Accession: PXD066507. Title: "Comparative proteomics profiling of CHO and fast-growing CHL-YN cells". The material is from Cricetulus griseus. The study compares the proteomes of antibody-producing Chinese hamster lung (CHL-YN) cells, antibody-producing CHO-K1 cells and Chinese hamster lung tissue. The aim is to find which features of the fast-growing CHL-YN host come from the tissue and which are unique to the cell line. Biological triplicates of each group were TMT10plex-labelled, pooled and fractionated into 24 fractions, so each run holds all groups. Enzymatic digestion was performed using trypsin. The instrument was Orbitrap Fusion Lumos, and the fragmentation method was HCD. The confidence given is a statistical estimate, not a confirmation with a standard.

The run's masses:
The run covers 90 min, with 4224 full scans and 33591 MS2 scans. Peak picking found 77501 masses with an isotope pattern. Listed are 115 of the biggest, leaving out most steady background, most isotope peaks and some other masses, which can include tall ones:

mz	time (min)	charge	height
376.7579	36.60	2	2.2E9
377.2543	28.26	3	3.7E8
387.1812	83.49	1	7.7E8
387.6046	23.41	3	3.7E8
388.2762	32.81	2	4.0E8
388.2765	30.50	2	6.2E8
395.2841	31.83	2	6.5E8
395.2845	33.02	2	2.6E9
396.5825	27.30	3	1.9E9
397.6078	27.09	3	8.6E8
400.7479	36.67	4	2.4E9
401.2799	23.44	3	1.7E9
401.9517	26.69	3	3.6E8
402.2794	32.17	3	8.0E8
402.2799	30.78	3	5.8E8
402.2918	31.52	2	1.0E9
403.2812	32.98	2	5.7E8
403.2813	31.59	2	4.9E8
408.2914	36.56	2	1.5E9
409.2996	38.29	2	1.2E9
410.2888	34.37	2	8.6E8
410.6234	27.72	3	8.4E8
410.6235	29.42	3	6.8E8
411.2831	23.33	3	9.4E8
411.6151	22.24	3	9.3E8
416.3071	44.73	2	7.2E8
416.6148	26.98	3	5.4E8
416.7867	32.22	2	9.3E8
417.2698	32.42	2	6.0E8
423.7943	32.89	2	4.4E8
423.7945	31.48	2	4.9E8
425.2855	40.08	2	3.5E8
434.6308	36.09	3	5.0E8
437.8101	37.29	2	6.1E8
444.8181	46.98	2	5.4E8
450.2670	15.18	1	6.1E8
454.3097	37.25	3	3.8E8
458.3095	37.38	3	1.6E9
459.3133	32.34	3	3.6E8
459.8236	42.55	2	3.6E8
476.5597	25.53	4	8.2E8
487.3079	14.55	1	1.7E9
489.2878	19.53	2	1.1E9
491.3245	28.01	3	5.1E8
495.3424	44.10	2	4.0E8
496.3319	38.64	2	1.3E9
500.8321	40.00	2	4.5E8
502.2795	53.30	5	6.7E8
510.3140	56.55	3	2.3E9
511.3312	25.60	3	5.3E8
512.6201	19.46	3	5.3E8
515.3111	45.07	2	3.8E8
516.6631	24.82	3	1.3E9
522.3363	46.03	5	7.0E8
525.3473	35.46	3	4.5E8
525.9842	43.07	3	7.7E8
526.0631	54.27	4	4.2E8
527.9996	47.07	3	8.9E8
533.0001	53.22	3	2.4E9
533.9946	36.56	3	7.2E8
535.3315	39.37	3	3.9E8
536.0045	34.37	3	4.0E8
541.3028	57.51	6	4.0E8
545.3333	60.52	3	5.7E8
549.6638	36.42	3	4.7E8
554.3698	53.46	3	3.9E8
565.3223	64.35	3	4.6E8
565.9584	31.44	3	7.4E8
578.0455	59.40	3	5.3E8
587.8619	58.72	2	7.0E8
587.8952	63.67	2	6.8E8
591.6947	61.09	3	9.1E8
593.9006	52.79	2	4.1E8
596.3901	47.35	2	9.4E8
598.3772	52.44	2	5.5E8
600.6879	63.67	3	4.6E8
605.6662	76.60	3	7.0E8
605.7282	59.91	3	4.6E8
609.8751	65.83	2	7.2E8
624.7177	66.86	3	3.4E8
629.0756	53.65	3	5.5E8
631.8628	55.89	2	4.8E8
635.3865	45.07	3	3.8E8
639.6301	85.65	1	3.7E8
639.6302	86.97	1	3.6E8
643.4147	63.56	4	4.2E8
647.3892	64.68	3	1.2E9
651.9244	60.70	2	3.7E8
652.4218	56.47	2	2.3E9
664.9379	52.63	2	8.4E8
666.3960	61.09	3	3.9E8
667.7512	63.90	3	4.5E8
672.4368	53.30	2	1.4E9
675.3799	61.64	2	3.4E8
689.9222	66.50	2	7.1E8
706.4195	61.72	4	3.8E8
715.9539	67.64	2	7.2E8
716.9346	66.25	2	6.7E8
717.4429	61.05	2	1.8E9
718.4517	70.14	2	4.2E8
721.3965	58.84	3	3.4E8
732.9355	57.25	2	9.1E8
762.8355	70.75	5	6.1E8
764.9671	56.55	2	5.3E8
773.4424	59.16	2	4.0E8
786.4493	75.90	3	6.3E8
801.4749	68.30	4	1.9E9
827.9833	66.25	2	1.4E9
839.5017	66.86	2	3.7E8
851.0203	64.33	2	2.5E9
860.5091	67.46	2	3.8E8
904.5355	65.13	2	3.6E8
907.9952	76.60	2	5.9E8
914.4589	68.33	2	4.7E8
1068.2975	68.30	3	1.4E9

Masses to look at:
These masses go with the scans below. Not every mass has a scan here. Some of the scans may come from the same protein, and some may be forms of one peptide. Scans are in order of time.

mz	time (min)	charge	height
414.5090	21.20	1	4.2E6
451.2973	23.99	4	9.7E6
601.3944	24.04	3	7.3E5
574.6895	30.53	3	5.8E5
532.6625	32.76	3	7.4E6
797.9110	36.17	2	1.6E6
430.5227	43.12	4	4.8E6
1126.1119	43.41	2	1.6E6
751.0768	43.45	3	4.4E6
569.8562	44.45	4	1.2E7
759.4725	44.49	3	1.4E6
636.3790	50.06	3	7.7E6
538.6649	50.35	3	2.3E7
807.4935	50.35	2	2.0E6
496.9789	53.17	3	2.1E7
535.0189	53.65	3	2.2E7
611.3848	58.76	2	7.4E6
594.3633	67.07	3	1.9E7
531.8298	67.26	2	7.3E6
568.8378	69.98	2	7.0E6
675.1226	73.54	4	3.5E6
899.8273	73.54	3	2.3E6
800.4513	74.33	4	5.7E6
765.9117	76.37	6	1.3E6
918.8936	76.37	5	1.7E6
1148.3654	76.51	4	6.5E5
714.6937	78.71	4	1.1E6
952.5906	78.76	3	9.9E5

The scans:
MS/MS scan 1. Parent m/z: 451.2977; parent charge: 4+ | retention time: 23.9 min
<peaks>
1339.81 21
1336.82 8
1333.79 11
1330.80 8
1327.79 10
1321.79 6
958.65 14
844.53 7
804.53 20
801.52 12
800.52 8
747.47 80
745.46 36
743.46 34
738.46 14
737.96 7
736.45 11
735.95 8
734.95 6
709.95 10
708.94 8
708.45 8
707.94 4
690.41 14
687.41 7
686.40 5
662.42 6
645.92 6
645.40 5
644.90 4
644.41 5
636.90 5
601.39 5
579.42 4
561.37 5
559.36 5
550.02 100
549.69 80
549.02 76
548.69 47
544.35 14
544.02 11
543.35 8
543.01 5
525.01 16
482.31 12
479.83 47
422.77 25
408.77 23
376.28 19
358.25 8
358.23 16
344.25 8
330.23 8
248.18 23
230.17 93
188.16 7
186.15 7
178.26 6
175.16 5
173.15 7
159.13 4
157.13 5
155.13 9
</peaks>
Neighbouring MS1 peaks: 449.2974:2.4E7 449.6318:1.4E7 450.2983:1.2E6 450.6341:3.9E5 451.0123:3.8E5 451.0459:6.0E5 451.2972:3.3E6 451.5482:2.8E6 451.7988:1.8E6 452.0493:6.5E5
Fragment ions:
ion	m/z
y1 +K(tmt)	376.28
y4 +PQK(tmt)	958.65
y4(2+)	479.83
y5(2+) +E	544.35
b1 +(tmt)-Q	358.23
b2(2+) +K(tmt)	358.25
b3 +E	844.53
b3(2+)	422.77
a1	330.23
whole tag	230.17
Best hit: (tmt)-QK(tmt)EPQK(tmt)K(tmt)
Confidence in the match: fairly confident, 90%
Alternatives: none

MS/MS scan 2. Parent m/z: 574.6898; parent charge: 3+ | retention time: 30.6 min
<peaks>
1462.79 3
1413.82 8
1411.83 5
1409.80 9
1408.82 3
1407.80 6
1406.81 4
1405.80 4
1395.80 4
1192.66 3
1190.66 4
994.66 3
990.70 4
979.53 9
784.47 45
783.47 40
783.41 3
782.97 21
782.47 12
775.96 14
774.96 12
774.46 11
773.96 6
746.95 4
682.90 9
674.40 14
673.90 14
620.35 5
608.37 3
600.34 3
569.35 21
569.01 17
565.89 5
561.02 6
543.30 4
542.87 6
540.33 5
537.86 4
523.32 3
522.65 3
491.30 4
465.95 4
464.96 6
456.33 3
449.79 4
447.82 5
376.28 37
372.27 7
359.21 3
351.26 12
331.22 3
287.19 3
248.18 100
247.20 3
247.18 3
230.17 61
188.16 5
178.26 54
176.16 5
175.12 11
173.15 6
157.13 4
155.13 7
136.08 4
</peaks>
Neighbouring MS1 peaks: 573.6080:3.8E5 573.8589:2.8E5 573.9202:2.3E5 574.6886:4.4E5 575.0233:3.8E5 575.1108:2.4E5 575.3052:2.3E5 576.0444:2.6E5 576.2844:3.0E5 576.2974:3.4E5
Fragment ions:
ion	m/z
y1 +K(tmt)	376.28
y2 +D	491.30
y3 +E	620.35
y4 +Y	783.41
y6 +PV	979.53
b2(2+) +(tmt)-K(tmt)R	372.27
b7(2+)	673.90
precursor-NH3(3+)	569.01
Imm-Y	136.08
whole tag	230.17
precursor-NH3(3+) isotope	569.35
b7(2+) isotope	674.40
Best hit: (tmt)-K(tmt)RPVYEDK(tmt)
Confidence in the match: fairly confident, 90%
Alternatives: none

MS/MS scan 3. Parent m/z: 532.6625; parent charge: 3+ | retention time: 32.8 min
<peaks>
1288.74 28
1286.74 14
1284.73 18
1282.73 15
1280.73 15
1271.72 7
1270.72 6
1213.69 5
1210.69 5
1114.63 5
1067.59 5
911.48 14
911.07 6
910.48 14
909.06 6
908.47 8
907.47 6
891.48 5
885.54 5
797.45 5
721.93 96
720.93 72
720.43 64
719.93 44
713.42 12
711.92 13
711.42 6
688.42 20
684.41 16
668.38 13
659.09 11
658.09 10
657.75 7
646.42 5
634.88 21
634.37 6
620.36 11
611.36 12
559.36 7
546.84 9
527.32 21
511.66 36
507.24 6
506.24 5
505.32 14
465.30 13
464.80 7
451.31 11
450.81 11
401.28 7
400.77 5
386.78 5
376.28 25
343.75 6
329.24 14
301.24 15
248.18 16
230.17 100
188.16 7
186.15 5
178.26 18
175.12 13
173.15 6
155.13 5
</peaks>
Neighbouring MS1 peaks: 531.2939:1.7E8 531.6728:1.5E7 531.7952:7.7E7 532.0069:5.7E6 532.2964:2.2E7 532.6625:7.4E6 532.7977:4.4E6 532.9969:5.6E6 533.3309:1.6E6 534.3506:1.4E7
Fragment ions:
ion	m/z
y1 +K(tmt)	376.28
y2 +E	505.32
y3 +Y	668.38
y5 +NQ	910.48
y6(2+) +K(tmt)	634.37
b1 +(tmt)-V	329.24
b2(2+) +K(tmt)	343.75
b3(2+) +N	400.77
b4(2+) +Q	464.80
a1	301.24
whole tag	230.17
y5 isotope	911.48
Best hit: (tmt)-VK(tmt)NQYEK(tmt)
Confidence in the match: fairly confident, 90%
Alternatives: none

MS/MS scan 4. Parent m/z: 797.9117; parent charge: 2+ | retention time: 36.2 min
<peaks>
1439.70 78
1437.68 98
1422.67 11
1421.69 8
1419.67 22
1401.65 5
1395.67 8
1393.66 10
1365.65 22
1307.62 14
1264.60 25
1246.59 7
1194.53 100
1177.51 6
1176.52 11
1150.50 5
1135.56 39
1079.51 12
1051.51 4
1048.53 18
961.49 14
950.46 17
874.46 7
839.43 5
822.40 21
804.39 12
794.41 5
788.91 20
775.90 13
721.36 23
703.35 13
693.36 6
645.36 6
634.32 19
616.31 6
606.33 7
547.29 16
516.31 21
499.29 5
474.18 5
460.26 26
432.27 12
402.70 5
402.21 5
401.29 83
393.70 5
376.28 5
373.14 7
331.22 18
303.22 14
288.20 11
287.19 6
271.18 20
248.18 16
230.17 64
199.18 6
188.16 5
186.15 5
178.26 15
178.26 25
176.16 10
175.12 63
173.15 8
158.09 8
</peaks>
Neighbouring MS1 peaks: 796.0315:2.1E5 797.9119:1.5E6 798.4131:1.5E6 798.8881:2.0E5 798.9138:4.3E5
Fragment ions:
ion	m/z
y1 +R	175.12
y2 +I	288.20
y3 +I	401.29
y4 +D	516.31
y5 +E	645.36
y7 +TQ	874.46
y8 +S	961.49
y9 +S	1048.53
y10 +S	1135.56
y11 +E	1264.60
b1 +(tmt)-T	331.22
b2 +E	460.26
b3 +S	547.29
b4 +S	634.32
b5 +S	721.36
b6 +T	822.40
b7 +Q	950.46
b8 +E	1079.51
b9 +D	1194.53
b10 +I	1307.62
y1-NH3	158.09
y2-NH3	271.18
y4-NH3	499.29
y11-H2O	1246.59
b4-H2O	616.31
b5-H2O	703.35
b6-H2O	804.39
b9-H2O	1176.52
b9-NH3	1177.51
a1	303.22
a2	432.27
a4	606.33
a5	693.36
a6	794.41
a8	1051.51
precursor-H2O(2+)	788.91
internal-QED	373.14
internal-TQED	474.18
whole tag	230.17
Best hit: (tmt)-TESSSTQEDIIR
Confidence in the match: confident, 99%
Alternatives: none

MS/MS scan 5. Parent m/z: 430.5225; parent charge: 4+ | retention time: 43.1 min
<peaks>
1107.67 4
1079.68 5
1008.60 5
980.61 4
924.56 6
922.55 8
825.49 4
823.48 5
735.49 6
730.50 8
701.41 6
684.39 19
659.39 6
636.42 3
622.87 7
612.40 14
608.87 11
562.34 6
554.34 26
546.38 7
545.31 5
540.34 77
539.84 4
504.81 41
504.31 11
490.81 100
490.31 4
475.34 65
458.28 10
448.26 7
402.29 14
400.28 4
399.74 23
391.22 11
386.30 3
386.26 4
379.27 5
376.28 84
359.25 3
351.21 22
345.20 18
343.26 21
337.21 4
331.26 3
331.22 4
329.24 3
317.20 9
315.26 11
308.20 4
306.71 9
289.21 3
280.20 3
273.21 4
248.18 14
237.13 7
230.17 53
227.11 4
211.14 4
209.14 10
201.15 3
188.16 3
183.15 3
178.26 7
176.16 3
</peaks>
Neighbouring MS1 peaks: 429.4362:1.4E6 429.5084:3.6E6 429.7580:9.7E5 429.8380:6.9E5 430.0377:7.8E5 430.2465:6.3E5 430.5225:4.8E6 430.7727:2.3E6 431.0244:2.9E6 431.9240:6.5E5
Fragment ions:
ion	m/z
y1 +K(tmt)	376.28
y2 +V	475.34
y3 +H	612.40
y3(2+)	306.71
b1 +(tmt)-D	345.20
b2 +I	458.28
b3 +S	545.31
b4 +R	701.41
b4(2+)	351.21
b5(2+) +P	399.74
b6(2+) +P	448.26
b7 +L	1008.60
b7(2+)	504.81
b8 +V	1107.67
b8(2+)	554.34
b9(2+) +H	622.87
y1-NH3	359.25
b4-NH3	684.39
b5-NH3(2+)	391.22
a1	317.20
a7	980.61
a8	1079.68
internal-PL-CO	183.15
internal-VH-CO	209.14
internal-PL	211.14
internal-VH	237.13
internal-PPL	308.20
whole tag	230.17
Best hit: (tmt)-DISRPPLVHVK(tmt)
Confidence in the match: confident, 99%
Alternatives: none

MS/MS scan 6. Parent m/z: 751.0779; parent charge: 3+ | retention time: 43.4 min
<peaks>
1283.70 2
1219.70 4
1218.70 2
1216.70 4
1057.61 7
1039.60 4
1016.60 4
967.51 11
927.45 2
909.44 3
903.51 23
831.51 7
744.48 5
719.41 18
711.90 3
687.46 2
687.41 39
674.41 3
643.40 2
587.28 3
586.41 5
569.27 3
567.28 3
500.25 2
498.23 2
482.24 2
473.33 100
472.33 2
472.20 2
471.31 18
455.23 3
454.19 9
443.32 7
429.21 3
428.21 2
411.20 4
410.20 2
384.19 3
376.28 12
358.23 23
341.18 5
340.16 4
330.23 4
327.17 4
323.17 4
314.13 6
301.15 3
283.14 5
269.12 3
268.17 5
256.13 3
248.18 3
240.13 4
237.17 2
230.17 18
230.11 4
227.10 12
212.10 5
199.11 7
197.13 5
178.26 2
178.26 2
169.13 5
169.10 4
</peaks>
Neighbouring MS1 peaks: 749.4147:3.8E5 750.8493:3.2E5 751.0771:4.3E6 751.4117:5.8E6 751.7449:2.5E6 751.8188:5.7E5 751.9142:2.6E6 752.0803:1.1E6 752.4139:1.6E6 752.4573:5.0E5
Fragment ions:
ion	m/z
y1 +K(tmt)	376.28
y2 +P	473.33
y2(2+)	237.17
y3 +I	586.41
y4 +T	687.46
y5 +G	744.48
y6 +S	831.51
y8 +PE	1057.61
b3 +AAS	230.11
b4 +A	301.15
b6 +AG	429.21
b7 +A	500.25
b8 +S	587.28
b12	927.45
y8-H2O	1039.60
b3-H2O	212.10
b4-H2O	283.14
b6-H2O	411.20
b7-H2O	482.24
b8-H2O	569.27
b12-H2O	909.44
internal-PA	169.10
internal-PV-CO	169.13
internal-PV	197.13
internal-TP	199.11
internal-PE	227.10
internal-PAA	240.13
internal-ASP	256.13
internal-PVA	268.17
internal-PES	314.13
internal-ASPA	327.17
internal-PAAT	341.18
internal-PESGT	472.20
whole tag	230.17
Best hit: AASAAGASPAATPVAPESGTIPK(tmt)
Confidence in the match: confident, 99%
Alternatives: none

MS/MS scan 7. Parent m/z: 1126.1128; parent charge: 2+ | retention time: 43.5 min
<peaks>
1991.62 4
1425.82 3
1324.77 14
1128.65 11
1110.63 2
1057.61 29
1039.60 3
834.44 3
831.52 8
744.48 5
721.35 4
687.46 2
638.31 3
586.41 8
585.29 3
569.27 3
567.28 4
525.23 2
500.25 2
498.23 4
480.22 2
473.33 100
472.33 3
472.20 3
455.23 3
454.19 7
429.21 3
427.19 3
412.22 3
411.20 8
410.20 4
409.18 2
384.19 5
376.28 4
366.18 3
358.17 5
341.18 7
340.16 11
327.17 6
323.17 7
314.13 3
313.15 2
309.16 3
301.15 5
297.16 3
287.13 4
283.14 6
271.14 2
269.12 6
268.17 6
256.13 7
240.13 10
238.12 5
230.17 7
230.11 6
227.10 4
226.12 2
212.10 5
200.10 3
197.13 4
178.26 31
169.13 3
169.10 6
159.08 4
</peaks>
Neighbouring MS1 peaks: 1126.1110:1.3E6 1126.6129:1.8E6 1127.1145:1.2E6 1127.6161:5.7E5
The same neutral mass as scan 6, in a different charge state and at about the same time. Shared peaks include scan 6's b7, y1, y2, y3, y4, y5, y6 and y8.
Fragment ions:
ion	m/z
y1 +K(tmt)	376.28
y2 +P	473.33
y3 +I	586.41
y4 +T	687.46
y5 +G	744.48
y6 +S	831.52
y8 +PE	1057.61
y9 +A	1128.65
y11 +PV	1324.77
y12 +T	1425.82
b3 +AAS	230.11
b4 +A	301.15
b6 +AG	429.21
b7 +A	500.25
y8-H2O	1039.60
y9-H2O	1110.63
b3-H2O	212.10
b4-H2O	283.14
b6-H2O	411.20
b8-H2O	569.27
internal-AS	159.08
internal-PA	169.10
internal-PV-CO	169.13
internal-PV	197.13
internal-AAG	200.10
internal-PE	227.10
internal-ASP-H2O	238.12
internal-PAA	240.13
internal-ASP	256.13
internal-PVA	268.17
internal-AAGA	271.14
internal-SAAG	287.13
internal-GASP	313.15
internal-PES	314.13
internal-ASPA	327.17
internal-PAAT	341.18
internal-PESGT	472.20
internal-PESGTI	585.29
whole tag	230.17
Best hit: AASAAGASPAATPVAPESGTIPK(tmt)
Confidence in the match: fairly confident, 90%
Alternatives: AASAGAASPAATPVAPESGTIPK(tmt) (doubtful, 5%)

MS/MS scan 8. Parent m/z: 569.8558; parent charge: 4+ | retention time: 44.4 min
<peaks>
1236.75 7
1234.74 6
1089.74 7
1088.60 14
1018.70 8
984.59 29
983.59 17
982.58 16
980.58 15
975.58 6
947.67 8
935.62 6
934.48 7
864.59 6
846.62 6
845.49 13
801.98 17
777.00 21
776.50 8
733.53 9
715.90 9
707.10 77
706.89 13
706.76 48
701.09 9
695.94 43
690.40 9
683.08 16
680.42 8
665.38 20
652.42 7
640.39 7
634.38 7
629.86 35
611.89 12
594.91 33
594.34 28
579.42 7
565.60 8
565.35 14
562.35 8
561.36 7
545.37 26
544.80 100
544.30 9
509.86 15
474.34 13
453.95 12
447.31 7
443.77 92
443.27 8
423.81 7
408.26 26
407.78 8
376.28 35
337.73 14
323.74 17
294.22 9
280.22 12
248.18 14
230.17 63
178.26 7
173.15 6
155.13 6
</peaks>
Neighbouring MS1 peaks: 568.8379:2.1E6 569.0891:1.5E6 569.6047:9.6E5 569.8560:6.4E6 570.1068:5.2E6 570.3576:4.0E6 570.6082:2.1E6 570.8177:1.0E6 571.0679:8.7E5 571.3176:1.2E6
Fragment ions:
ion	m/z
y1 +K(tmt)	376.28
y2 +K(tmt)	733.53
y3 +L	846.62
y3(2+)	423.81
y4 +T	947.67
y4(2+)	474.34
y5 +A	1018.70
y5(2+)	509.86
y6 +A	1089.74
y6(2+)	545.37
y7(2+) +V	594.91
y8(2+) +D	652.42
y9(2+) +S	695.94
y11(2+) +PD	801.98
y12(2+) +S	845.49
b1(2+) +(tmt)-K(tmt)	294.22
b2(2+) +S	337.73
b4(2+) +PD	443.77
b6 +SD	1088.60
b6(2+)	544.80
b7(2+) +V	594.34
b8(2+) +A	629.86
b9(2+) +A	665.38
b10(2+) +T	715.90
b12(3+) +LK(tmt)	634.38
b10-H2O(2+)	706.89
precursor-H2O(4+)	565.35
precursor-NH3(4+)	565.60
whole tag	230.17
Best hit: (tmt)-K(tmt)SPDSDVAATLK(tmt)K(tmt)
Confidence in the match: confident, 99%
Alternatives: none

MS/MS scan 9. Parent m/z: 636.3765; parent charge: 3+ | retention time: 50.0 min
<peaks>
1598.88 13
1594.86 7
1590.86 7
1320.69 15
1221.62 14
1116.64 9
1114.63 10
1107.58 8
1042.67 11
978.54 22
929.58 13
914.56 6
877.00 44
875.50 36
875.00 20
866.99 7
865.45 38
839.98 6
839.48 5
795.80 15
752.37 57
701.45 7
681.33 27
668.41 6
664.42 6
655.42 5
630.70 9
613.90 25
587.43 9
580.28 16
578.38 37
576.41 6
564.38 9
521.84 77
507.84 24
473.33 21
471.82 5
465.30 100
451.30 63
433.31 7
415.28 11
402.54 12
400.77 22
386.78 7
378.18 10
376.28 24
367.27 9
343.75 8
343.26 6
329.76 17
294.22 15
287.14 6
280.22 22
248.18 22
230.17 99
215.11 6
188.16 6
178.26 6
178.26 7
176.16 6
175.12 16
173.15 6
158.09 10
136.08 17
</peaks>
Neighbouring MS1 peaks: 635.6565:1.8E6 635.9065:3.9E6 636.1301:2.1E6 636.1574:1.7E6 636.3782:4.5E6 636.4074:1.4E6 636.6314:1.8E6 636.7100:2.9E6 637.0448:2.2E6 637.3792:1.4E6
Fragment ions:
ion	m/z
y1 +R	175.12
y5	580.28
y6 +T	681.33
y7 +A	752.37
y8 +I	865.45
y9 +L	978.54
y10 +E	1107.58
y11 +N	1221.62
y12 +V	1320.69
b1 +(tmt)-K(tmt)	587.43
b1(2+)	294.22
b2(2+) +V	343.75
b3(2+) +N	400.77
b4 +E	929.58
b4(2+)	465.30
b5 +L	1042.67
b5(2+)	521.84
b6(2+) +I	578.38
b7(2+) +A	613.90
b8(2+) +T	664.42
y1-NH3	158.09
y2-NH3	215.11
y3-NH3	378.18
b8-H2O(2+)	655.42
precursor-NH3(3+)	630.70
internal-TGQ	287.14
Imm-Y	136.08
whole tag	230.17
Best hit: (tmt)-K(tmt)VNELIATGQYGR
Confidence in the match: confident, 99%
Alternatives: none

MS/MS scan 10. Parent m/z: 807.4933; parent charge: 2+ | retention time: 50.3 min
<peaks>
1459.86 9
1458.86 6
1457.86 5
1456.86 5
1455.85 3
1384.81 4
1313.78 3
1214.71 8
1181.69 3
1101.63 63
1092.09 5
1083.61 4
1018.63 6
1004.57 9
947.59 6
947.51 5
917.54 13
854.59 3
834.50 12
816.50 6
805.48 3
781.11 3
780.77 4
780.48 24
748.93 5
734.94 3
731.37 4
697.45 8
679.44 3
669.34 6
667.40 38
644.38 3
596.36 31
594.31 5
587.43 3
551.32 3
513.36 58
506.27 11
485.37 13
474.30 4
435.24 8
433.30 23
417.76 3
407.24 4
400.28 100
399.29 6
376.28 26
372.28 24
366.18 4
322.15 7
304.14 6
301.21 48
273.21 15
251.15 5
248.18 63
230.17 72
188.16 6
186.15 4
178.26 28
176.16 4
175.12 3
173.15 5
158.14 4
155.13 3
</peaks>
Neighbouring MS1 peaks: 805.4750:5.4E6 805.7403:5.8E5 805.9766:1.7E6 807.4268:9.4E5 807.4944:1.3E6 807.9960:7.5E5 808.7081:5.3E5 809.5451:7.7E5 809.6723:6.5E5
Fragment ions:
ion	m/z
y1 +K(tmt)	376.28
y2 +G	433.30
y3 +Y	596.36
y4 +A	667.40
y5 +L	780.48
y6 +H	917.54
y7 +S	1004.57
y8 +P	1101.63
y8(2+)	551.32
y9 +I	1214.71
y10 +V	1313.78
b1 +(tmt)-A	301.21
b2 +V	400.28
b3 +I	513.36
b5 +PS	697.45
b6 +H	834.50
b6(2+)	417.76
b7 +L	947.59
b7(2+)	474.30
b8 +A	1018.63
b9 +Y	1181.69
y8-H2O	1083.61
b5-H2O	679.44
b6-H2O	816.50
a1	273.21
a2	372.28
a3	485.37
internal-HL	251.15
internal-PSH-H2O	304.14
internal-PSH	322.15
internal-IPSH	435.24
internal-PSHLA	506.27
internal-PSHLAY	669.34
whole tag	230.17
Best hit: (tmt)-AVIPSHLAYGK(tmt)
Confidence in the match: confident, 99%
Alternatives: none

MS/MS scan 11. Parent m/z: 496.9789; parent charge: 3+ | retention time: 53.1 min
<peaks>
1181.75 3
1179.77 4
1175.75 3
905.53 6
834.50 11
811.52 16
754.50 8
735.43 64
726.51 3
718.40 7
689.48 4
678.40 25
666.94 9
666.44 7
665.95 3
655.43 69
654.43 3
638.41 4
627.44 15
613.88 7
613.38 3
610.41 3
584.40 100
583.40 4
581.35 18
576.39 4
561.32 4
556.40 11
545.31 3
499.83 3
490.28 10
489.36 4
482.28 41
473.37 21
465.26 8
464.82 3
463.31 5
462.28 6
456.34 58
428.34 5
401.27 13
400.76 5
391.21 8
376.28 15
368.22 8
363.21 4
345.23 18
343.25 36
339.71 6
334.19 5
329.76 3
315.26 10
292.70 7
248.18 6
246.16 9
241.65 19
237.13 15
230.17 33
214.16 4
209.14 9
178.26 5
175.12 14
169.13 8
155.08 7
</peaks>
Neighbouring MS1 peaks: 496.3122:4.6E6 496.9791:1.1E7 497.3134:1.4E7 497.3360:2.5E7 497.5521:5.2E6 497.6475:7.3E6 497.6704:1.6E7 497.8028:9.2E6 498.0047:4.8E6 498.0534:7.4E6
Fragment ions:
ion	m/z
y1 +R	175.12
y2 +A	246.16
y3 +V	345.23
y4 +H	482.28
y4(2+)	241.65
y5 +V	581.35
y6 +P	678.40
y6(2+)	339.71
y7 +G	735.43
y7(2+)	368.22
y8 +V	834.50
y9 +A	905.53
b1 +(tmt)-L	343.25
b2 +L	456.34
b3 +Q	584.40
b4 +A	655.43
b5 +V	754.50
b6 +G	811.52
y4-NH3	465.26
y7-NH3	718.40
b4-NH3	638.41
b10-H2O(2+)	613.38
b10-NH3(2+)	613.88
a1	315.26
a2	428.34
a3	556.40
a4	627.44
a5	726.51
internal-GP	155.08
internal-VH-CO	209.14
internal-VH	237.13
internal-PVH	334.19
internal-GPVH	391.21
whole tag	230.17
Best hit: (tmt)-LLQAVGPVHVAR
Confidence in the match: confident, 99%
Alternatives: none

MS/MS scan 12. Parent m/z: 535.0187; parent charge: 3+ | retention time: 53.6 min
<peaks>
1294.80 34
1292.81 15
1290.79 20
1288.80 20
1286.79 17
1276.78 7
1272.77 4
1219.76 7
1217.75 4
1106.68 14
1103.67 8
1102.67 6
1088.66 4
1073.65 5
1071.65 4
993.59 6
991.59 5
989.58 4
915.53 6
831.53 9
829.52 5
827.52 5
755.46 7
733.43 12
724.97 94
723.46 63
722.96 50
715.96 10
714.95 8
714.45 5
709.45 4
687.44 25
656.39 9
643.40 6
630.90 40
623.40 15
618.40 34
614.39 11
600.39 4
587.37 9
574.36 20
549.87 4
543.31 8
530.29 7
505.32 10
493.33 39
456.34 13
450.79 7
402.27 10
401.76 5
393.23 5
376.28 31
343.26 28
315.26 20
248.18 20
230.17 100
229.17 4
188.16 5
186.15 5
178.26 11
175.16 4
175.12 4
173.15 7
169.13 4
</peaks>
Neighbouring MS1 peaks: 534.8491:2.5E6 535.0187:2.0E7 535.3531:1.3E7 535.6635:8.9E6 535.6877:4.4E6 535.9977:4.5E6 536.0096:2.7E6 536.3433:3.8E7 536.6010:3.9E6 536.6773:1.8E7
Fragment ions:
ion	m/z
y1 +K(tmt)	376.28
y2 +E	505.32
y3 +L	618.40
y4 +D	733.43
y6(2+) +GK(tmt)	574.36
y7(2+) +L	630.90
b1 +(tmt)-I	343.26
b2 +L	456.34
b5(2+) +GK(tmt)D	493.33
b6(2+) +L	549.87
b7(2+) +E	614.39
y3-H2O	600.39
y5-NH3	1073.65
a1	315.26
internal-LGK(tmt)D	643.40
whole tag	230.17
Best hit: (tmt)-ILGK(tmt)DLEK(tmt)
Confidence in the match: confident, 99%
Alternatives: none

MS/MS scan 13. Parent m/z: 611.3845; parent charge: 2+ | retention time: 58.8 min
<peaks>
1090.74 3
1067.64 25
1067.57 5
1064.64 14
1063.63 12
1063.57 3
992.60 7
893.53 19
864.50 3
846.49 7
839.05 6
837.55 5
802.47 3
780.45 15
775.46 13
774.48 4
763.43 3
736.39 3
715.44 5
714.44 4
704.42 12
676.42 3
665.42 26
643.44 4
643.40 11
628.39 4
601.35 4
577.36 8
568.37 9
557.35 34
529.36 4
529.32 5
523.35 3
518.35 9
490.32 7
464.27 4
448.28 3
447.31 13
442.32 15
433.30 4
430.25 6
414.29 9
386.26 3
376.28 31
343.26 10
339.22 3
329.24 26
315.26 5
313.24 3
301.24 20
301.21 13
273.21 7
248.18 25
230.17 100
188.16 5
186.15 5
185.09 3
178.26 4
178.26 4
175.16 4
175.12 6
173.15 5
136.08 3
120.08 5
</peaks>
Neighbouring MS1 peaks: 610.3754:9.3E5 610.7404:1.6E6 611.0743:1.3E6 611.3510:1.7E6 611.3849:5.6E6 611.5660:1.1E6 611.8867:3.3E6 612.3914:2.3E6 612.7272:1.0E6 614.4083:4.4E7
Fragment ions:
ion	m/z
y1 +K(tmt)	376.28
y2 +A	447.31
y3 +A	518.35
y4 +F	665.42
y5 +D	780.45
y6 +I	893.53
b1 +(tmt)-V	329.24
b2 +I	442.32
b3 +D	557.35
b4 +F	704.42
b5 +A	775.46
b6 +A	846.49
a1	301.24
a3	529.36
a4	676.42
Imm-F	120.08
whole tag	230.17
Best hit: (tmt)-VIDFAAK(tmt)
Confidence in the match: confident, 99%
Alternatives: none

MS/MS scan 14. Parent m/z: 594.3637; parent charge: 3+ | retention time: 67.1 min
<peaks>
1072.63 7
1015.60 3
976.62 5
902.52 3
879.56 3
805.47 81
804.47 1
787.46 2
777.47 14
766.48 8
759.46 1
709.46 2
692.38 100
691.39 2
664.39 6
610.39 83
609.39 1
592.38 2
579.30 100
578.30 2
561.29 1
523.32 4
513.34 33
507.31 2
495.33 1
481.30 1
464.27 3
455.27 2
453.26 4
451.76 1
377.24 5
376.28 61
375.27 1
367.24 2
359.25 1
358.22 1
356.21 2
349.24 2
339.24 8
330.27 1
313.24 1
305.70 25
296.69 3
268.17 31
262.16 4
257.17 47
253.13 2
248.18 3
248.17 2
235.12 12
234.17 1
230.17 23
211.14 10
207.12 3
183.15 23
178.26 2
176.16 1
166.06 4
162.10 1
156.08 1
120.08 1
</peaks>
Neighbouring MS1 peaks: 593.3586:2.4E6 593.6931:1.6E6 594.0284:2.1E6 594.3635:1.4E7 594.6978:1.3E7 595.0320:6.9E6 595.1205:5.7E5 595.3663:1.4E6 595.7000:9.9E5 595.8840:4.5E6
Fragment ions:
ion	m/z
y1 +K(tmt)	376.28
y2 +H	513.34
y2(2+)	257.17
y3 +P	610.39
y3(2+)	305.70
y4 +V	709.46
y5 +G	766.48
y6 +I	879.56
y7 +P	976.62
b1 +(tmt)-F	377.24
b2 +S	464.27
b3 +D	579.30
b4 +L	692.38
b5 +I	805.47
b6 +P	902.52
b7 +I	1015.60
b8 +G	1072.63
y1-NH3	359.25
y2-H2O	495.33
y3-H2O	592.38
b3-H2O	561.29
b5-H2O	787.46
a1	349.24
a4	664.39
a5	777.47
internal-IP-CO	183.15
internal-PH-CO	207.12
internal-IP	211.14
internal-PH	235.12
internal-PIG	268.17
internal-PIGV	367.24
Imm-F	120.08
whole tag	230.17
Best hit: (tmt)-FSDLIPIGVPHK(tmt)
Confidence in the match: fairly confident, 95%
Alternatives: none

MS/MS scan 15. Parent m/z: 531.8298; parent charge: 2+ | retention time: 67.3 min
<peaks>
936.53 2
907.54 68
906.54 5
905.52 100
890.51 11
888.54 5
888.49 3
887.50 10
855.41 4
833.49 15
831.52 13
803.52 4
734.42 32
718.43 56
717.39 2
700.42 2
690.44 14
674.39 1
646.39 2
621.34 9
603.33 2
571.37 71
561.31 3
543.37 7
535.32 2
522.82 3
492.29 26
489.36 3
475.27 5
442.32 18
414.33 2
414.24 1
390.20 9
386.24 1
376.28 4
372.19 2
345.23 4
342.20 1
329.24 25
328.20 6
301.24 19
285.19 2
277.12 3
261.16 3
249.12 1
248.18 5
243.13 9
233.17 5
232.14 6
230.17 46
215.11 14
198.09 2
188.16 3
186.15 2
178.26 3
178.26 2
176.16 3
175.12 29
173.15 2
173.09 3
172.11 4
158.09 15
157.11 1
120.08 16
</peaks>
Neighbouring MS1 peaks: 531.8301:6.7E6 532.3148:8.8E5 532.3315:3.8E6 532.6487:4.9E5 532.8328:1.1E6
Fragment ions:
ion	m/z
y1 +R	175.12
y2 +G	232.14
y3 +L	345.23
y4 +F	492.29
y5 +E	621.34
y6 +L	734.42
b1 +(tmt)-V	329.24
b2 +L	442.32
b3 +E	571.37
b4 +F	718.43
b5 +L	831.52
b6 +G	888.54
y1-H2O	157.11
y1-NH3	158.09
y2-NH3	215.11
y3-NH3	328.20
y4-NH3	475.27
y5-H2O	603.33
y6-NH3	717.39
b4-H2O	700.42
a1	301.24
a2	414.33
a3	543.37
a4	690.44
a5	803.52
precursor-H2O(2+)	522.82
internal-FL-CO	233.17
internal-LE	243.13
internal-EF-CO	249.12
internal-FL	261.16
internal-EF	277.12
internal-LEF-H2O	372.19
internal-LEF	390.20
Imm-F	120.08
whole tag	230.17
Best hit: (tmt)-VLEFLGR
Confidence in the match: confident, 99%
Alternatives: none

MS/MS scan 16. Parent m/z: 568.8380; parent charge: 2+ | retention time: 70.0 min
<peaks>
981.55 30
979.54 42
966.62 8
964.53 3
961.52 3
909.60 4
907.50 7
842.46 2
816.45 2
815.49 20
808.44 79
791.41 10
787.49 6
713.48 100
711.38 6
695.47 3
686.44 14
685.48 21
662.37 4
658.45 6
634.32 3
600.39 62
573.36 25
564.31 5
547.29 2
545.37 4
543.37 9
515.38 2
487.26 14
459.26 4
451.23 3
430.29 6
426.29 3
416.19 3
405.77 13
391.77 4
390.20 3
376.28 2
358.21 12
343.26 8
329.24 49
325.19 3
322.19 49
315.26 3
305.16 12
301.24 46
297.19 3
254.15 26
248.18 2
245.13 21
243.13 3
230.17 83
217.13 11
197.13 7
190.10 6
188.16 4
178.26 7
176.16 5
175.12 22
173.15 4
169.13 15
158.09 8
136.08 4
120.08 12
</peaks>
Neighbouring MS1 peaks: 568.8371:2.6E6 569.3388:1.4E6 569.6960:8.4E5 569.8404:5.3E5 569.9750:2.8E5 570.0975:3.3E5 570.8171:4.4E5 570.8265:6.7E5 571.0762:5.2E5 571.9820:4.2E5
Fragment ions:
ion	m/z
y1 +R	175.12
y2 +F	322.19
y3 +E	451.23
y4 +L	564.31
y5 +F	711.38
y6 +P	808.44
b1 +(tmt)-V	329.24
b2 +P	426.29
b3 +F	573.36
b4 +L	686.44
b5 +E	815.49
y1-NH3	158.09
y2-NH3	305.16
y4-NH3	547.29
y6-NH3	791.41
a1	301.24
a3	545.37
a4	658.45
a5	787.49
internal-PFL	358.21
internal-FLE	390.20
internal-PFLE	487.26
internal-PFLEF	634.32
Imm-F	120.08
whole tag	230.17
Best hit: (tmt)-VPFLEFR
Confidence in the match: confident, 99%
Alternatives: none

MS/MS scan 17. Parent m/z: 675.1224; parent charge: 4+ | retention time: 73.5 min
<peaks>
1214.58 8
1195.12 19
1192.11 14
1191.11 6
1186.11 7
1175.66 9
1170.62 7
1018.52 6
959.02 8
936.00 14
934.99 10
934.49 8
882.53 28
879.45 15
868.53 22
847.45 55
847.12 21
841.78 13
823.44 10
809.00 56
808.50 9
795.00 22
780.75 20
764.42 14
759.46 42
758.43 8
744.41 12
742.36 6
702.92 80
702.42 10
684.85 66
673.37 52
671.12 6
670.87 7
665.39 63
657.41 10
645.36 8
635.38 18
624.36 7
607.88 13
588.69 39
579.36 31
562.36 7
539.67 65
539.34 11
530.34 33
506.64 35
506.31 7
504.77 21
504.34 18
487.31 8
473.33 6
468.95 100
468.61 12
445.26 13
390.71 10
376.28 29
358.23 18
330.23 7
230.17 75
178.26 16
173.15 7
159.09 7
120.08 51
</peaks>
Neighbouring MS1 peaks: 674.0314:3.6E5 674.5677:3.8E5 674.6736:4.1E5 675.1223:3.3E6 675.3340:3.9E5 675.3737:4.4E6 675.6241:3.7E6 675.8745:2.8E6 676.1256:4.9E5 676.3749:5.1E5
Fragment ions:
ion	m/z
y1 +K(tmt)	376.28
y2 +Q	504.34
y3 +M	635.38
y4 +E	764.42
y5 +D	879.45
y8(2+) +WFR	684.85
y9(2+) +D	742.36
y15(2+)	1170.62
y15(3+)	780.75
b1 +(tmt)-Q	358.23
b2 +S	445.26
b4 +ID	673.37
b5 +A	744.41
b7(2+) +LK(tmt)	607.88
b8(2+) +D	665.39
b9(2+) +W	758.43
b12(3+) +FRD	645.36
y2-NH3	487.31
y6-NH3	1018.52
b12-NH3(2+)	959.02
a1	330.23
precursor-NH3(4+)	670.87
internal-DALK(tmt)	657.41
Imm-F	120.08
Imm-W	159.09
whole tag	230.17
precursor-NH3(4+) isotope	671.12
Best hit: (tmt)-QSIDALK(tmt)DWFRDEMQK(tmt)
Confidence in the match: confident, 99%
Alternatives: none

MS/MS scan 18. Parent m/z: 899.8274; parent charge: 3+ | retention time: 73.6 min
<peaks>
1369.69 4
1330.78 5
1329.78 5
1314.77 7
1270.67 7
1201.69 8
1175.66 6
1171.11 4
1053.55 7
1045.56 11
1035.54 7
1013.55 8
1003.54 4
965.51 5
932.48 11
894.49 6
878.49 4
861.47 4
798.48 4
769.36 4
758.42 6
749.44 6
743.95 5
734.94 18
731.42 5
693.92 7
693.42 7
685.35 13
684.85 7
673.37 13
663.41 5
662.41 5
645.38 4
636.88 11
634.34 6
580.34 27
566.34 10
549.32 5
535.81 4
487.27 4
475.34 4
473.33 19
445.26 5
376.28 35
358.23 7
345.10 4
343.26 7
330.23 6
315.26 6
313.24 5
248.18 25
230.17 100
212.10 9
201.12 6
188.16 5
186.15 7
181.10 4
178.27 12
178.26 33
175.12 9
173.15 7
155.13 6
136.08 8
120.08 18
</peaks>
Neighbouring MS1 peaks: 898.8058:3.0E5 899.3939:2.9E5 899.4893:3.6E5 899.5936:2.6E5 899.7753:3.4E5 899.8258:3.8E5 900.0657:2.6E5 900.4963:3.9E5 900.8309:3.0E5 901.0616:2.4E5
The same neutral mass as scan 17, at another charge and at about the same time. The peaks in common include scan 17's b1, b2, b4, y1 and y8(2+).
Fragment ions:
ion	m/z
y1 +K(tmt)	376.28
y6	1035.54
y8(2+) +WF	684.85
b1 +(tmt)-Q	358.23
b2 +S	445.26
b4 +ID	673.37
b8	1329.78
a1	330.23
a4	645.38
Imm-F	120.08
whole tag	230.17
b8 isotope	1330.78
Best hit: (tmt)-QSIDALK(tmt)DWFRDEMQK(tmt)
Confidence in the match: fairly confident, 90%
Alternatives: none

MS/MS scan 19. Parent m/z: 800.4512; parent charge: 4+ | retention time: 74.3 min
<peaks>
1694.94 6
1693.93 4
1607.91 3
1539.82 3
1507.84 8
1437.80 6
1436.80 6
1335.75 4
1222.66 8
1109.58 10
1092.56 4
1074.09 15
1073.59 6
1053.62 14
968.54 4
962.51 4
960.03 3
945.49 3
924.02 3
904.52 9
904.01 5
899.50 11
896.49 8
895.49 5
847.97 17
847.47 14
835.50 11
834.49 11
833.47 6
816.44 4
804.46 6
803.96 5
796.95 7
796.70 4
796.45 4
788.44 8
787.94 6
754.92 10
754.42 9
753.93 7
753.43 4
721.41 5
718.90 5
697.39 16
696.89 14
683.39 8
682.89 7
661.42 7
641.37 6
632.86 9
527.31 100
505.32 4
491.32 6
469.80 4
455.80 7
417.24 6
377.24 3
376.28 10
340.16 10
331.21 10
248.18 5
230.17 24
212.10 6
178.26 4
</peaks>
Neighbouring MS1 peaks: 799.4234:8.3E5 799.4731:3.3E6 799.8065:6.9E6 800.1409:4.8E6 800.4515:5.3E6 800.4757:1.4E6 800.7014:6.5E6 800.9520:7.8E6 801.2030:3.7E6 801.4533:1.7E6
Fragment ions:
ion	m/z
y1 +K(tmt)	376.28
y2 +E	505.32
y3 +R	661.42
y3(2+)	331.21
y5 +GD	833.47
y5(2+)	417.24
y6 +E	962.51
y7 +F	1109.58
y8 +L	1222.66
y9 +L	1335.75
y10 +T	1436.80
y10(2+)	718.90
y11 +A	1507.84
y11(2+)	754.42
y12(2+) +V	803.96
y13 +S	1693.93
y13(2+)	847.47
y14(2+) +L	904.01
y17(2+) +PNQ	1073.59
b1 +(tmt)-F	377.24
b4(2+) +K(tmt)GF	469.80
b5 +D	1053.62
b5(2+)	527.31
b7(2+) +PN	632.86
b8(2+) +Q	696.89
b9(2+) +L	753.43
b10(2+) +S	796.95
y5-NH3	816.44
y6-NH3	945.49
y7-NH3	1092.56
b10-H2O(2+)	787.94
b10-NH3(2+)	788.44
internal-PN	212.10
internal-PNQ	340.16
whole tag	230.17
b8(2+) isotope	697.39
y11(2+) isotope	754.92
y12(2+) isotope	804.46
y13(2+) isotope	847.97
y14(2+) isotope	904.52
y10 isotope	1437.80
y13 isotope	1694.94
Best hit: (tmt)-FK(tmt)GFDPNQLSVATLLFEGDREK(tmt)
Confidence in the match: confident, 99%
Alternatives: none

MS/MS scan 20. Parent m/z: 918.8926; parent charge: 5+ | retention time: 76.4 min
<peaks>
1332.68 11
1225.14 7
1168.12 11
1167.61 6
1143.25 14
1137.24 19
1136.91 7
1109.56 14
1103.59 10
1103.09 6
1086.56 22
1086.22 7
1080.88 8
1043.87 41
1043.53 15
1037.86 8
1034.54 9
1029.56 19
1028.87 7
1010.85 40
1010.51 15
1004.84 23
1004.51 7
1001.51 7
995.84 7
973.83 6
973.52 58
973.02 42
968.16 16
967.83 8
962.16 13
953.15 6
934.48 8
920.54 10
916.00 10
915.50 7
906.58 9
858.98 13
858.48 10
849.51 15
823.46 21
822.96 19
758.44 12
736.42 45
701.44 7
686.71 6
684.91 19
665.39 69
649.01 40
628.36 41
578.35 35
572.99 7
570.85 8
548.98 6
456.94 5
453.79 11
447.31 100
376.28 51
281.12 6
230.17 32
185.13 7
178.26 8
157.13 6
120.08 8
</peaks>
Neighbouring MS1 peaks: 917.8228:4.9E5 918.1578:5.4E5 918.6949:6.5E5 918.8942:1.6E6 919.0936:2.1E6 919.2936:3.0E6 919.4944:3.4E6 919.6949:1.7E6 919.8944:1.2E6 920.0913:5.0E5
Fragment ions:
ion	m/z
y1 +K(tmt)	376.28
y2 +A	447.31
y3 +M	578.35
y4 +S	665.39
y5 +A	736.42
y6 +L	849.51
y7 +A	920.54
b4	906.58
b4(2+)	453.79
b6(2+) +PH	570.85
b7(2+) +D	628.36
b8(2+) +I	684.91
b8(3+)	456.94
b9(2+) +F	758.44
b10(2+) +E	822.96
b10(3+)	548.98
b11(2+) +A	858.48
b12(2+) +N	915.50
b13(2+) +D	973.02
b13(3+)	649.01
b14(2+) +L	1029.56
b14(3+)	686.71
b15(2+) +F	1103.09
b16(2+) +E	1167.61
b21(3+)	967.83
b22(3+) +Q	1010.51
b23(3+) +V	1043.53
b24(3+) +Q	1086.22
internal-LA-CO	157.13
internal-LA	185.13
Imm-F	120.08
whole tag	230.17
b10(2+) isotope	823.46
b11(2+) isotope	858.98
b12(2+) isotope	916.00
b21(3+) isotope	968.16
b13(2+) isotope	973.52
b22(3+) isotope	1010.85
b23(3+) isotope	1043.87
b24(3+) isotope	1086.56
b15(2+) isotope	1103.59
b16(2+) isotope	1168.12
Best hit: (tmt)-YGVK(tmt)PHDIFEANDLFENTNHTQVQSTLLALASMAK(tmt)
Confidence in the match: confident, 99%
Alternatives: none

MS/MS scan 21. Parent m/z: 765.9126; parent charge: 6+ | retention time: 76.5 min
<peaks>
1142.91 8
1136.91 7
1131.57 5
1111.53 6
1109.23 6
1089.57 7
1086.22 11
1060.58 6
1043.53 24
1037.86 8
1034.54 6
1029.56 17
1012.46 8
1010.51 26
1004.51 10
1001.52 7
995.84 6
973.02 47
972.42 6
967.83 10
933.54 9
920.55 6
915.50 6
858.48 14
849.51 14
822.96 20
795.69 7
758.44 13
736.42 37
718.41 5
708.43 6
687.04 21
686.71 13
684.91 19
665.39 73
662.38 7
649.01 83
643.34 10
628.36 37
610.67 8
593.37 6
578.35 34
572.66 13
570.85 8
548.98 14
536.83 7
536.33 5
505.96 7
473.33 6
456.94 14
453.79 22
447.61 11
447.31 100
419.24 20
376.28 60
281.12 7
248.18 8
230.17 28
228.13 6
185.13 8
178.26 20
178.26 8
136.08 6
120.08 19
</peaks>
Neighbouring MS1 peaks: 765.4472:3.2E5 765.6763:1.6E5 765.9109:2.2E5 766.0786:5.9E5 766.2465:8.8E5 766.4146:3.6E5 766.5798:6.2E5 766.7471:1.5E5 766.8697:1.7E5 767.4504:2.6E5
Same neutral mass as scan 20, at another charge and at about the same time. The peaks in common include that scan's b24(3+), y1, y2, y3, y4, y5, y6 and y7.
Fragment ions:
ion	m/z
y1 +K(tmt)	376.28
y2 +A	447.31
y3 +M	578.35
y4 +S	665.39
y5 +A	736.42
y6 +L	849.51
y7 +A	920.55
b4(2+)	453.79
b6(2+) +PH	570.85
b7(2+) +D	628.36
b7(3+)	419.24
b8(2+) +I	684.91
b8(3+)	456.94
b9(2+) +F	758.44
b9(3+)	505.96
b10(2+) +E	822.96
b10(3+)	548.98
b11(2+) +A	858.48
b11(3+)	572.66
b12(2+) +N	915.50
b12(3+)	610.67
b13(2+) +D	973.02
b13(3+)	649.01
b14(2+) +L	1029.56
b14(3+)	686.71
b21(3+)	967.83
b22(3+) +Q	1010.51
b23(3+) +V	1043.53
b24(3+) +Q	1086.22
y5-H2O	718.41
internal-LA	185.13
internal-QV	228.13
Imm-F	120.08
Imm-Y	136.08
whole tag	230.17
b14(3+) isotope	687.04
Best hit: (tmt)-YGVK(tmt)PHDIFEANDLFENTNHTQVQSTLLALASMAK(tmt)
Confidence in the match: confident, 99%
Alternatives: none

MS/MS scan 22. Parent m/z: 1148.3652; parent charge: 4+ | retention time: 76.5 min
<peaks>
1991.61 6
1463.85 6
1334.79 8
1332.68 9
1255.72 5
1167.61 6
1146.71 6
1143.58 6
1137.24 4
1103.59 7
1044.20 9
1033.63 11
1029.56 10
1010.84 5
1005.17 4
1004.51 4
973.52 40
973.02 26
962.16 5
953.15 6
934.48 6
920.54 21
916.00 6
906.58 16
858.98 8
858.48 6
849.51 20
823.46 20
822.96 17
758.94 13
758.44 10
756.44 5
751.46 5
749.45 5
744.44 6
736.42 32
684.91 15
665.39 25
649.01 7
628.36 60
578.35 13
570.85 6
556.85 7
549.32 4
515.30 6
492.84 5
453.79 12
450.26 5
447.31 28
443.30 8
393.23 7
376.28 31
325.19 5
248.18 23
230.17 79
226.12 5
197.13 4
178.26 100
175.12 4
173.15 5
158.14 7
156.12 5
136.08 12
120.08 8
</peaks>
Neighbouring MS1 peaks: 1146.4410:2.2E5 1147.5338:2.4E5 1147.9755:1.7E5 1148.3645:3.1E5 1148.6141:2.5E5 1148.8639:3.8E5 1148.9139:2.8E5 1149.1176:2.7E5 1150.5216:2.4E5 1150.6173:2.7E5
Same neutral mass as scan 21, at another charge and at about the same time. The peaks in common include that scan's b14(2+), y1, y2, y3, y4, y5, y6 and y7.
Fragment ions:
ion	m/z
y1 +K(tmt)	376.28
y2 +A	447.31
y3 +M	578.35
y4 +S	665.39
y5 +A	736.42
y6 +L	849.51
y7 +A	920.54
y8 +L	1033.63
y9 +L	1146.71
y11 +ST	1334.79
b1 +(tmt)-Y	393.23
b2 +G	450.26
b3 +V	549.32
b4 +K(tmt)	906.58
b4(2+)	453.79
b6(2+) +PH	570.85
b7 +D	1255.72
b7(2+)	628.36
b8(2+) +I	684.91
b9(2+) +F	758.44
b10(2+) +E	822.96
b11(2+) +A	858.48
b13(2+) +ND	973.02
b13(3+)	649.01
b14(2+) +L	1029.56
b16(2+) +FE	1167.61
Imm-F	120.08
Imm-Y	136.08
whole tag	230.17
b9(2+) isotope	758.94
b10(2+) isotope	823.46
b11(2+) isotope	858.98
b13(2+) isotope	973.52
Best hit: (tmt)-YGVK(tmt)PHDIFEANDLFENTNHTQVQSTLLALASMAK(tmt)
Confidence in the match: confident, 99%
Alternatives: none

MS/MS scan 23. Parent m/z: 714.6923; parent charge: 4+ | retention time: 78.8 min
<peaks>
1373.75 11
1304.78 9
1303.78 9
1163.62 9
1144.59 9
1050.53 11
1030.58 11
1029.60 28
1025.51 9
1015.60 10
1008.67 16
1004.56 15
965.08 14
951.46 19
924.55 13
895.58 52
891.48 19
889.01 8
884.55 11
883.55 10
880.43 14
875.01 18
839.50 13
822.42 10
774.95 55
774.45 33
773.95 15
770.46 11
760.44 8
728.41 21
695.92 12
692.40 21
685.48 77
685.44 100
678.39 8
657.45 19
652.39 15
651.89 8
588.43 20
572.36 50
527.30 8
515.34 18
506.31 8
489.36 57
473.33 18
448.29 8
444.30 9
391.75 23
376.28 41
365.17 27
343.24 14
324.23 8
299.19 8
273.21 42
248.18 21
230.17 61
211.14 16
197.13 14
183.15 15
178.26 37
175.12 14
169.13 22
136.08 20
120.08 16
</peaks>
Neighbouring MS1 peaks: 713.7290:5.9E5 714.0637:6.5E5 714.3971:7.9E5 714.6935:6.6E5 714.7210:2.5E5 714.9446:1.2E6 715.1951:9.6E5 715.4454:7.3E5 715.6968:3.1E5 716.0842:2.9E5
Fragment ions:
ion	m/z
y1 +K(tmt)	376.28
y2 +L	489.36
y3 +V	588.43
y4 +P	685.48
y4(2+)	343.24
y10(2+)	839.50
y11(2+) +A	875.01
y12(2+) +V	924.55
b2 +(tmt)-TL	444.30
b3 +A	515.34
b4 +G	572.36
b5 +L	685.44
b7 +PL	895.58
b8 +L	1008.67
b14(2+)	965.08
b15(2+) +E	1029.60
a5	657.45
internal-PV-CO	169.13
internal-LP-CO	183.15
internal-PV	197.13
internal-LP	211.14
internal-LPL	324.23
Imm-Y	136.08
whole tag	230.17
Best hit: (tmt)-TLAGLPLLVAYK(tmt)DDEIPVLK(tmt)
Confidence in the match: confident, 99%
Alternatives: none

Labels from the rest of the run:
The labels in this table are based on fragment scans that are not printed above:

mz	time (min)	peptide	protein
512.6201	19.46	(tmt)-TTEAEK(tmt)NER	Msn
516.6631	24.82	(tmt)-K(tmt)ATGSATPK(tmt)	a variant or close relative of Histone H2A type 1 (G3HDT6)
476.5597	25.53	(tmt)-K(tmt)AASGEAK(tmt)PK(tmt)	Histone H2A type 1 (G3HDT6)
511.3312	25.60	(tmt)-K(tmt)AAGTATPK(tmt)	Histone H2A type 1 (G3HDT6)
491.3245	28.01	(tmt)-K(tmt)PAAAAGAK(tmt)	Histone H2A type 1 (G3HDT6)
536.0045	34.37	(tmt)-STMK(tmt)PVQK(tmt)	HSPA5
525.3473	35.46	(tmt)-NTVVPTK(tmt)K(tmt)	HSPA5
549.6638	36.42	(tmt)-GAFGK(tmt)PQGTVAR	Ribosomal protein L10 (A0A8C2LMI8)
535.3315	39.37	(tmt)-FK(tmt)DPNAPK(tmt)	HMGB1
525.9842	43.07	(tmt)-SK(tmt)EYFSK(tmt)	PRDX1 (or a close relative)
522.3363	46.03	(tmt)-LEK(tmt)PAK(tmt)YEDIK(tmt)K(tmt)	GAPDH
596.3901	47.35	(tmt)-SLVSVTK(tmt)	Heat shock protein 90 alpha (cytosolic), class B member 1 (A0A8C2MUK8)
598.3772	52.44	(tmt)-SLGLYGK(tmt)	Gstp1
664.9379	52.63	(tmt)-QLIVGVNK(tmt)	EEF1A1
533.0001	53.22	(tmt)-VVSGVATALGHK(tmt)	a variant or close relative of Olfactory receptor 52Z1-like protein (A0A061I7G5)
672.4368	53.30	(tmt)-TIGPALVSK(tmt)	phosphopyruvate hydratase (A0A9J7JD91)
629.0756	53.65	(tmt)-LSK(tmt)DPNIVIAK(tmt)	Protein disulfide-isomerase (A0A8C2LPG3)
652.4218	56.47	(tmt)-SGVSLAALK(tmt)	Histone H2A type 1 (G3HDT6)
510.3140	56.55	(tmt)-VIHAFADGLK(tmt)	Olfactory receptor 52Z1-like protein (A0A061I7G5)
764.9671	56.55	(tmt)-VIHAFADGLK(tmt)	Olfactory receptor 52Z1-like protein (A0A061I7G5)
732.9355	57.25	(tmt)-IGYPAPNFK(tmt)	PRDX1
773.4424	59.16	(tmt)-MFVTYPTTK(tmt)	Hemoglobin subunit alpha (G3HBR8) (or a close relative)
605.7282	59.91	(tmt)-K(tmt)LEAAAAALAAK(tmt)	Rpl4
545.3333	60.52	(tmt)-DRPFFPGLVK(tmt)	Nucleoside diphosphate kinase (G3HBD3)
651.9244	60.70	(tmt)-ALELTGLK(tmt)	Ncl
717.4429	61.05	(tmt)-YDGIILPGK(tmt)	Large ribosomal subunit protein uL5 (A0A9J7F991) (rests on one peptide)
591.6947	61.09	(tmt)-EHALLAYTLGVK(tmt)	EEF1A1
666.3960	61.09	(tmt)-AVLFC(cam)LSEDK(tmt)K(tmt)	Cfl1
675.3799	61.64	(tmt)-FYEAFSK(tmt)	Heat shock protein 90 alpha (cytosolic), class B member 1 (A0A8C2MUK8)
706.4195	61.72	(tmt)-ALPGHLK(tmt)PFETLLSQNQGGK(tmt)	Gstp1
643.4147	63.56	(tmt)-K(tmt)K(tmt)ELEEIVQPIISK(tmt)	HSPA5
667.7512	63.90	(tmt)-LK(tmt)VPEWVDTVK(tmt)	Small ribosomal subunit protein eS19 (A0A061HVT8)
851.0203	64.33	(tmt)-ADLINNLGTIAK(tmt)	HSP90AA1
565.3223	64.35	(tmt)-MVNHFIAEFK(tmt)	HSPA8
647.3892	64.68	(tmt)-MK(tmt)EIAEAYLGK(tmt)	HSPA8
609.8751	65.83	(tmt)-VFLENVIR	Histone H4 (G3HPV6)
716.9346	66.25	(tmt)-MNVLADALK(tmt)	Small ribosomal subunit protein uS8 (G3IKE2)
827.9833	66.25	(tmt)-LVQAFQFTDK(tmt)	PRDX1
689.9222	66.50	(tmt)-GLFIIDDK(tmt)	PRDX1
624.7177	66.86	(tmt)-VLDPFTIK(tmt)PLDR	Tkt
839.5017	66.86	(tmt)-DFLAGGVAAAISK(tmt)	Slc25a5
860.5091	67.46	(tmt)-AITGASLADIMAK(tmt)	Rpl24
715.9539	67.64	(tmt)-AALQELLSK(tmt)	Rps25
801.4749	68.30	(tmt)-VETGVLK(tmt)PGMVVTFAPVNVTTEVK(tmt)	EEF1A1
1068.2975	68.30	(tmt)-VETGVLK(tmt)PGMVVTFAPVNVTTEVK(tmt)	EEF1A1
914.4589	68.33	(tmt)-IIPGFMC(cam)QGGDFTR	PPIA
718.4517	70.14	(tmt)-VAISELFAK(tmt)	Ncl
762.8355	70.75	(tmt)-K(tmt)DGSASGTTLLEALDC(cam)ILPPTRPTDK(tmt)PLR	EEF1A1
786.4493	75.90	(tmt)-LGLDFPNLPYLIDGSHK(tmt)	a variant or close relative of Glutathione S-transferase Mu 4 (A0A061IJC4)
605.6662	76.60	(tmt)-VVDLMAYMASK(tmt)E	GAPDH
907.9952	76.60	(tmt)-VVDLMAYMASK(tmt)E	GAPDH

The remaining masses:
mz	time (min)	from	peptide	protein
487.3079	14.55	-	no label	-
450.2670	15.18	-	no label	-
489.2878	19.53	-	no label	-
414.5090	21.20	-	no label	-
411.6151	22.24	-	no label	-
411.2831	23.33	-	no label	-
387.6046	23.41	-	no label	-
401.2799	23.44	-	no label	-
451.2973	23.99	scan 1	(tmt)-QK(tmt)EPQK(tmt)K(tmt)	Eif5b
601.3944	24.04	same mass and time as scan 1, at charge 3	(tmt)-QK(tmt)EPQK(tmt)K(tmt)	Eif5b
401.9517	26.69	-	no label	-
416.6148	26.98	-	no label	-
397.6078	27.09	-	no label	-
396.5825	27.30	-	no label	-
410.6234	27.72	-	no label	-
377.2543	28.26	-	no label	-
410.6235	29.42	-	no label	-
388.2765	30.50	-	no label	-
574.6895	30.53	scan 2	(tmt)-K(tmt)RPVYEDK(tmt)	Eif5b
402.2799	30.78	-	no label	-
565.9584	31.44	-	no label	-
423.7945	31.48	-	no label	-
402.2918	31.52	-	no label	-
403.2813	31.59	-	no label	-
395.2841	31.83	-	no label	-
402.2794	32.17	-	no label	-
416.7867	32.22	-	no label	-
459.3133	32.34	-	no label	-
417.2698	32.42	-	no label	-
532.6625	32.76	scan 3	(tmt)-VK(tmt)NQYEK(tmt)	Eif5b
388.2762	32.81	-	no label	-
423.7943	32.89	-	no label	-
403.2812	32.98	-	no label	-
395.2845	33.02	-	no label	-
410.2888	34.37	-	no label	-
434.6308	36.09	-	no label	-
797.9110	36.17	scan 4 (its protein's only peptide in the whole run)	(tmt)-TESSSTQEDIIR	SH2 domain-containing protein 4A (A0A061IQG4) (rests on one peptide)
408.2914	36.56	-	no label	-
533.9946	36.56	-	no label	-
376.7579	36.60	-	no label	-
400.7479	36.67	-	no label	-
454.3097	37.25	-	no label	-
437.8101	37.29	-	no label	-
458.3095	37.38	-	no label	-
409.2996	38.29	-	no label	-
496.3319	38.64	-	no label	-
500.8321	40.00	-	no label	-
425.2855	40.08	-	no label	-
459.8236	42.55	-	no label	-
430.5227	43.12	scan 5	(tmt)-DISRPPLVHVK(tmt)	Sulfotransferase (A0A061I6K0)
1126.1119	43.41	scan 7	AASAAGASPAATPVAPESGTIPK(tmt)	Agps
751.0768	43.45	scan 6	AASAAGASPAATPVAPESGTIPK(tmt)	Agps
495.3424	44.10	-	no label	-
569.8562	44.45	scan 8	(tmt)-K(tmt)SPDSDVAATLK(tmt)K(tmt)	Eif5b
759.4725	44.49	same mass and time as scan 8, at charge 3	(tmt)-K(tmt)SPDSDVAATLK(tmt)K(tmt)	Eif5b
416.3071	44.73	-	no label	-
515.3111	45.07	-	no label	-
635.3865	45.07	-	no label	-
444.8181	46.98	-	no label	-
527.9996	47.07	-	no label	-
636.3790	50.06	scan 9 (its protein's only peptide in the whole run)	(tmt)-K(tmt)VNELIATGQYGR	Mrpl21 (rests on one peptide)
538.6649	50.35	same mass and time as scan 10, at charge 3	(tmt)-AVIPSHLAYGK(tmt)	Fkbp11
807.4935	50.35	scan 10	(tmt)-AVIPSHLAYGK(tmt)	Fkbp11
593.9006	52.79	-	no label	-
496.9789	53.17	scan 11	(tmt)-LLQAVGPVHVAR	Psmd5
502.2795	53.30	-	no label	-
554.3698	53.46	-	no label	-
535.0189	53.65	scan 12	(tmt)-ILGK(tmt)DLEK(tmt)	Eif5b
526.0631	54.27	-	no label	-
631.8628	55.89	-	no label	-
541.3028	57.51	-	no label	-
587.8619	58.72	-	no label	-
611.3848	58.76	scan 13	(tmt)-VIDFAAK(tmt)	Ncapg
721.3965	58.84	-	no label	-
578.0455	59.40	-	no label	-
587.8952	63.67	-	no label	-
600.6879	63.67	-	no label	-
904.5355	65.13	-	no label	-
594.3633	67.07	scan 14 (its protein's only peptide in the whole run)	(tmt)-FSDLIPIGVPHK(tmt)	Cytochrome P450 (A0A8C2LK37) (rests on one peptide)
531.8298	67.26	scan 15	(tmt)-VLEFLGR	Sulfotransferase (A0A061I6K0)
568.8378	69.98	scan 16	(tmt)-VPFLEFR	Sulfotransferase (A0A061I6K0)
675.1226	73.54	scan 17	(tmt)-QSIDALK(tmt)DWFRDEMQK(tmt)	Eif5b
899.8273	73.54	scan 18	(tmt)-QSIDALK(tmt)DWFRDEMQK(tmt)	Eif5b
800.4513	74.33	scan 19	(tmt)-FK(tmt)GFDPNQLSVATLLFEGDREK(tmt)	Agps
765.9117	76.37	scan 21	(tmt)-YGVK(tmt)PHDIFEANDLFENTNHTQVQSTLLALASMAK(tmt)	Cnn1
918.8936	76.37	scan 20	(tmt)-YGVK(tmt)PHDIFEANDLFENTNHTQVQSTLLALASMAK(tmt)	Cnn1
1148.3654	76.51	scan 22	(tmt)-YGVK(tmt)PHDIFEANDLFENTNHTQVQSTLLALASMAK(tmt)	Cnn1
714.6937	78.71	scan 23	(tmt)-TLAGLPLLVAYK(tmt)DDEIPVLK(tmt)	Eif5b
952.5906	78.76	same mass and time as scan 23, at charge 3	(tmt)-TLAGLPLLVAYK(tmt)DDEIPVLK(tmt)	Eif5b
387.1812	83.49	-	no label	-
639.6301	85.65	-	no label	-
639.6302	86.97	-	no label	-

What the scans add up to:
- Scans 1, 2, 3, 8, 12, 17, 18 and 23: 7 peptides of Eukaryotic translation initiation factor 5B (Eif5b, A0A8C2LV21). These scans cover residues 268-274, 440-447, 763-775, 912-918, 930-957 and 1186-1201 of its 1217 residues.
- Scans 5, 15 and 16: 3 peptides of Sulfotransferase (H671_3g10659, A0A061I6K0). These scans cover residues 7-17, 80-86 and 208-214 of its 296 residues.
- Scans 6, 7 and 19: 2 peptides of Alkylglycerone-phosphate synthase (Agps, A0A8C2LHC6). These scans cover residues 75-97 and 467-488 of its 670 residues.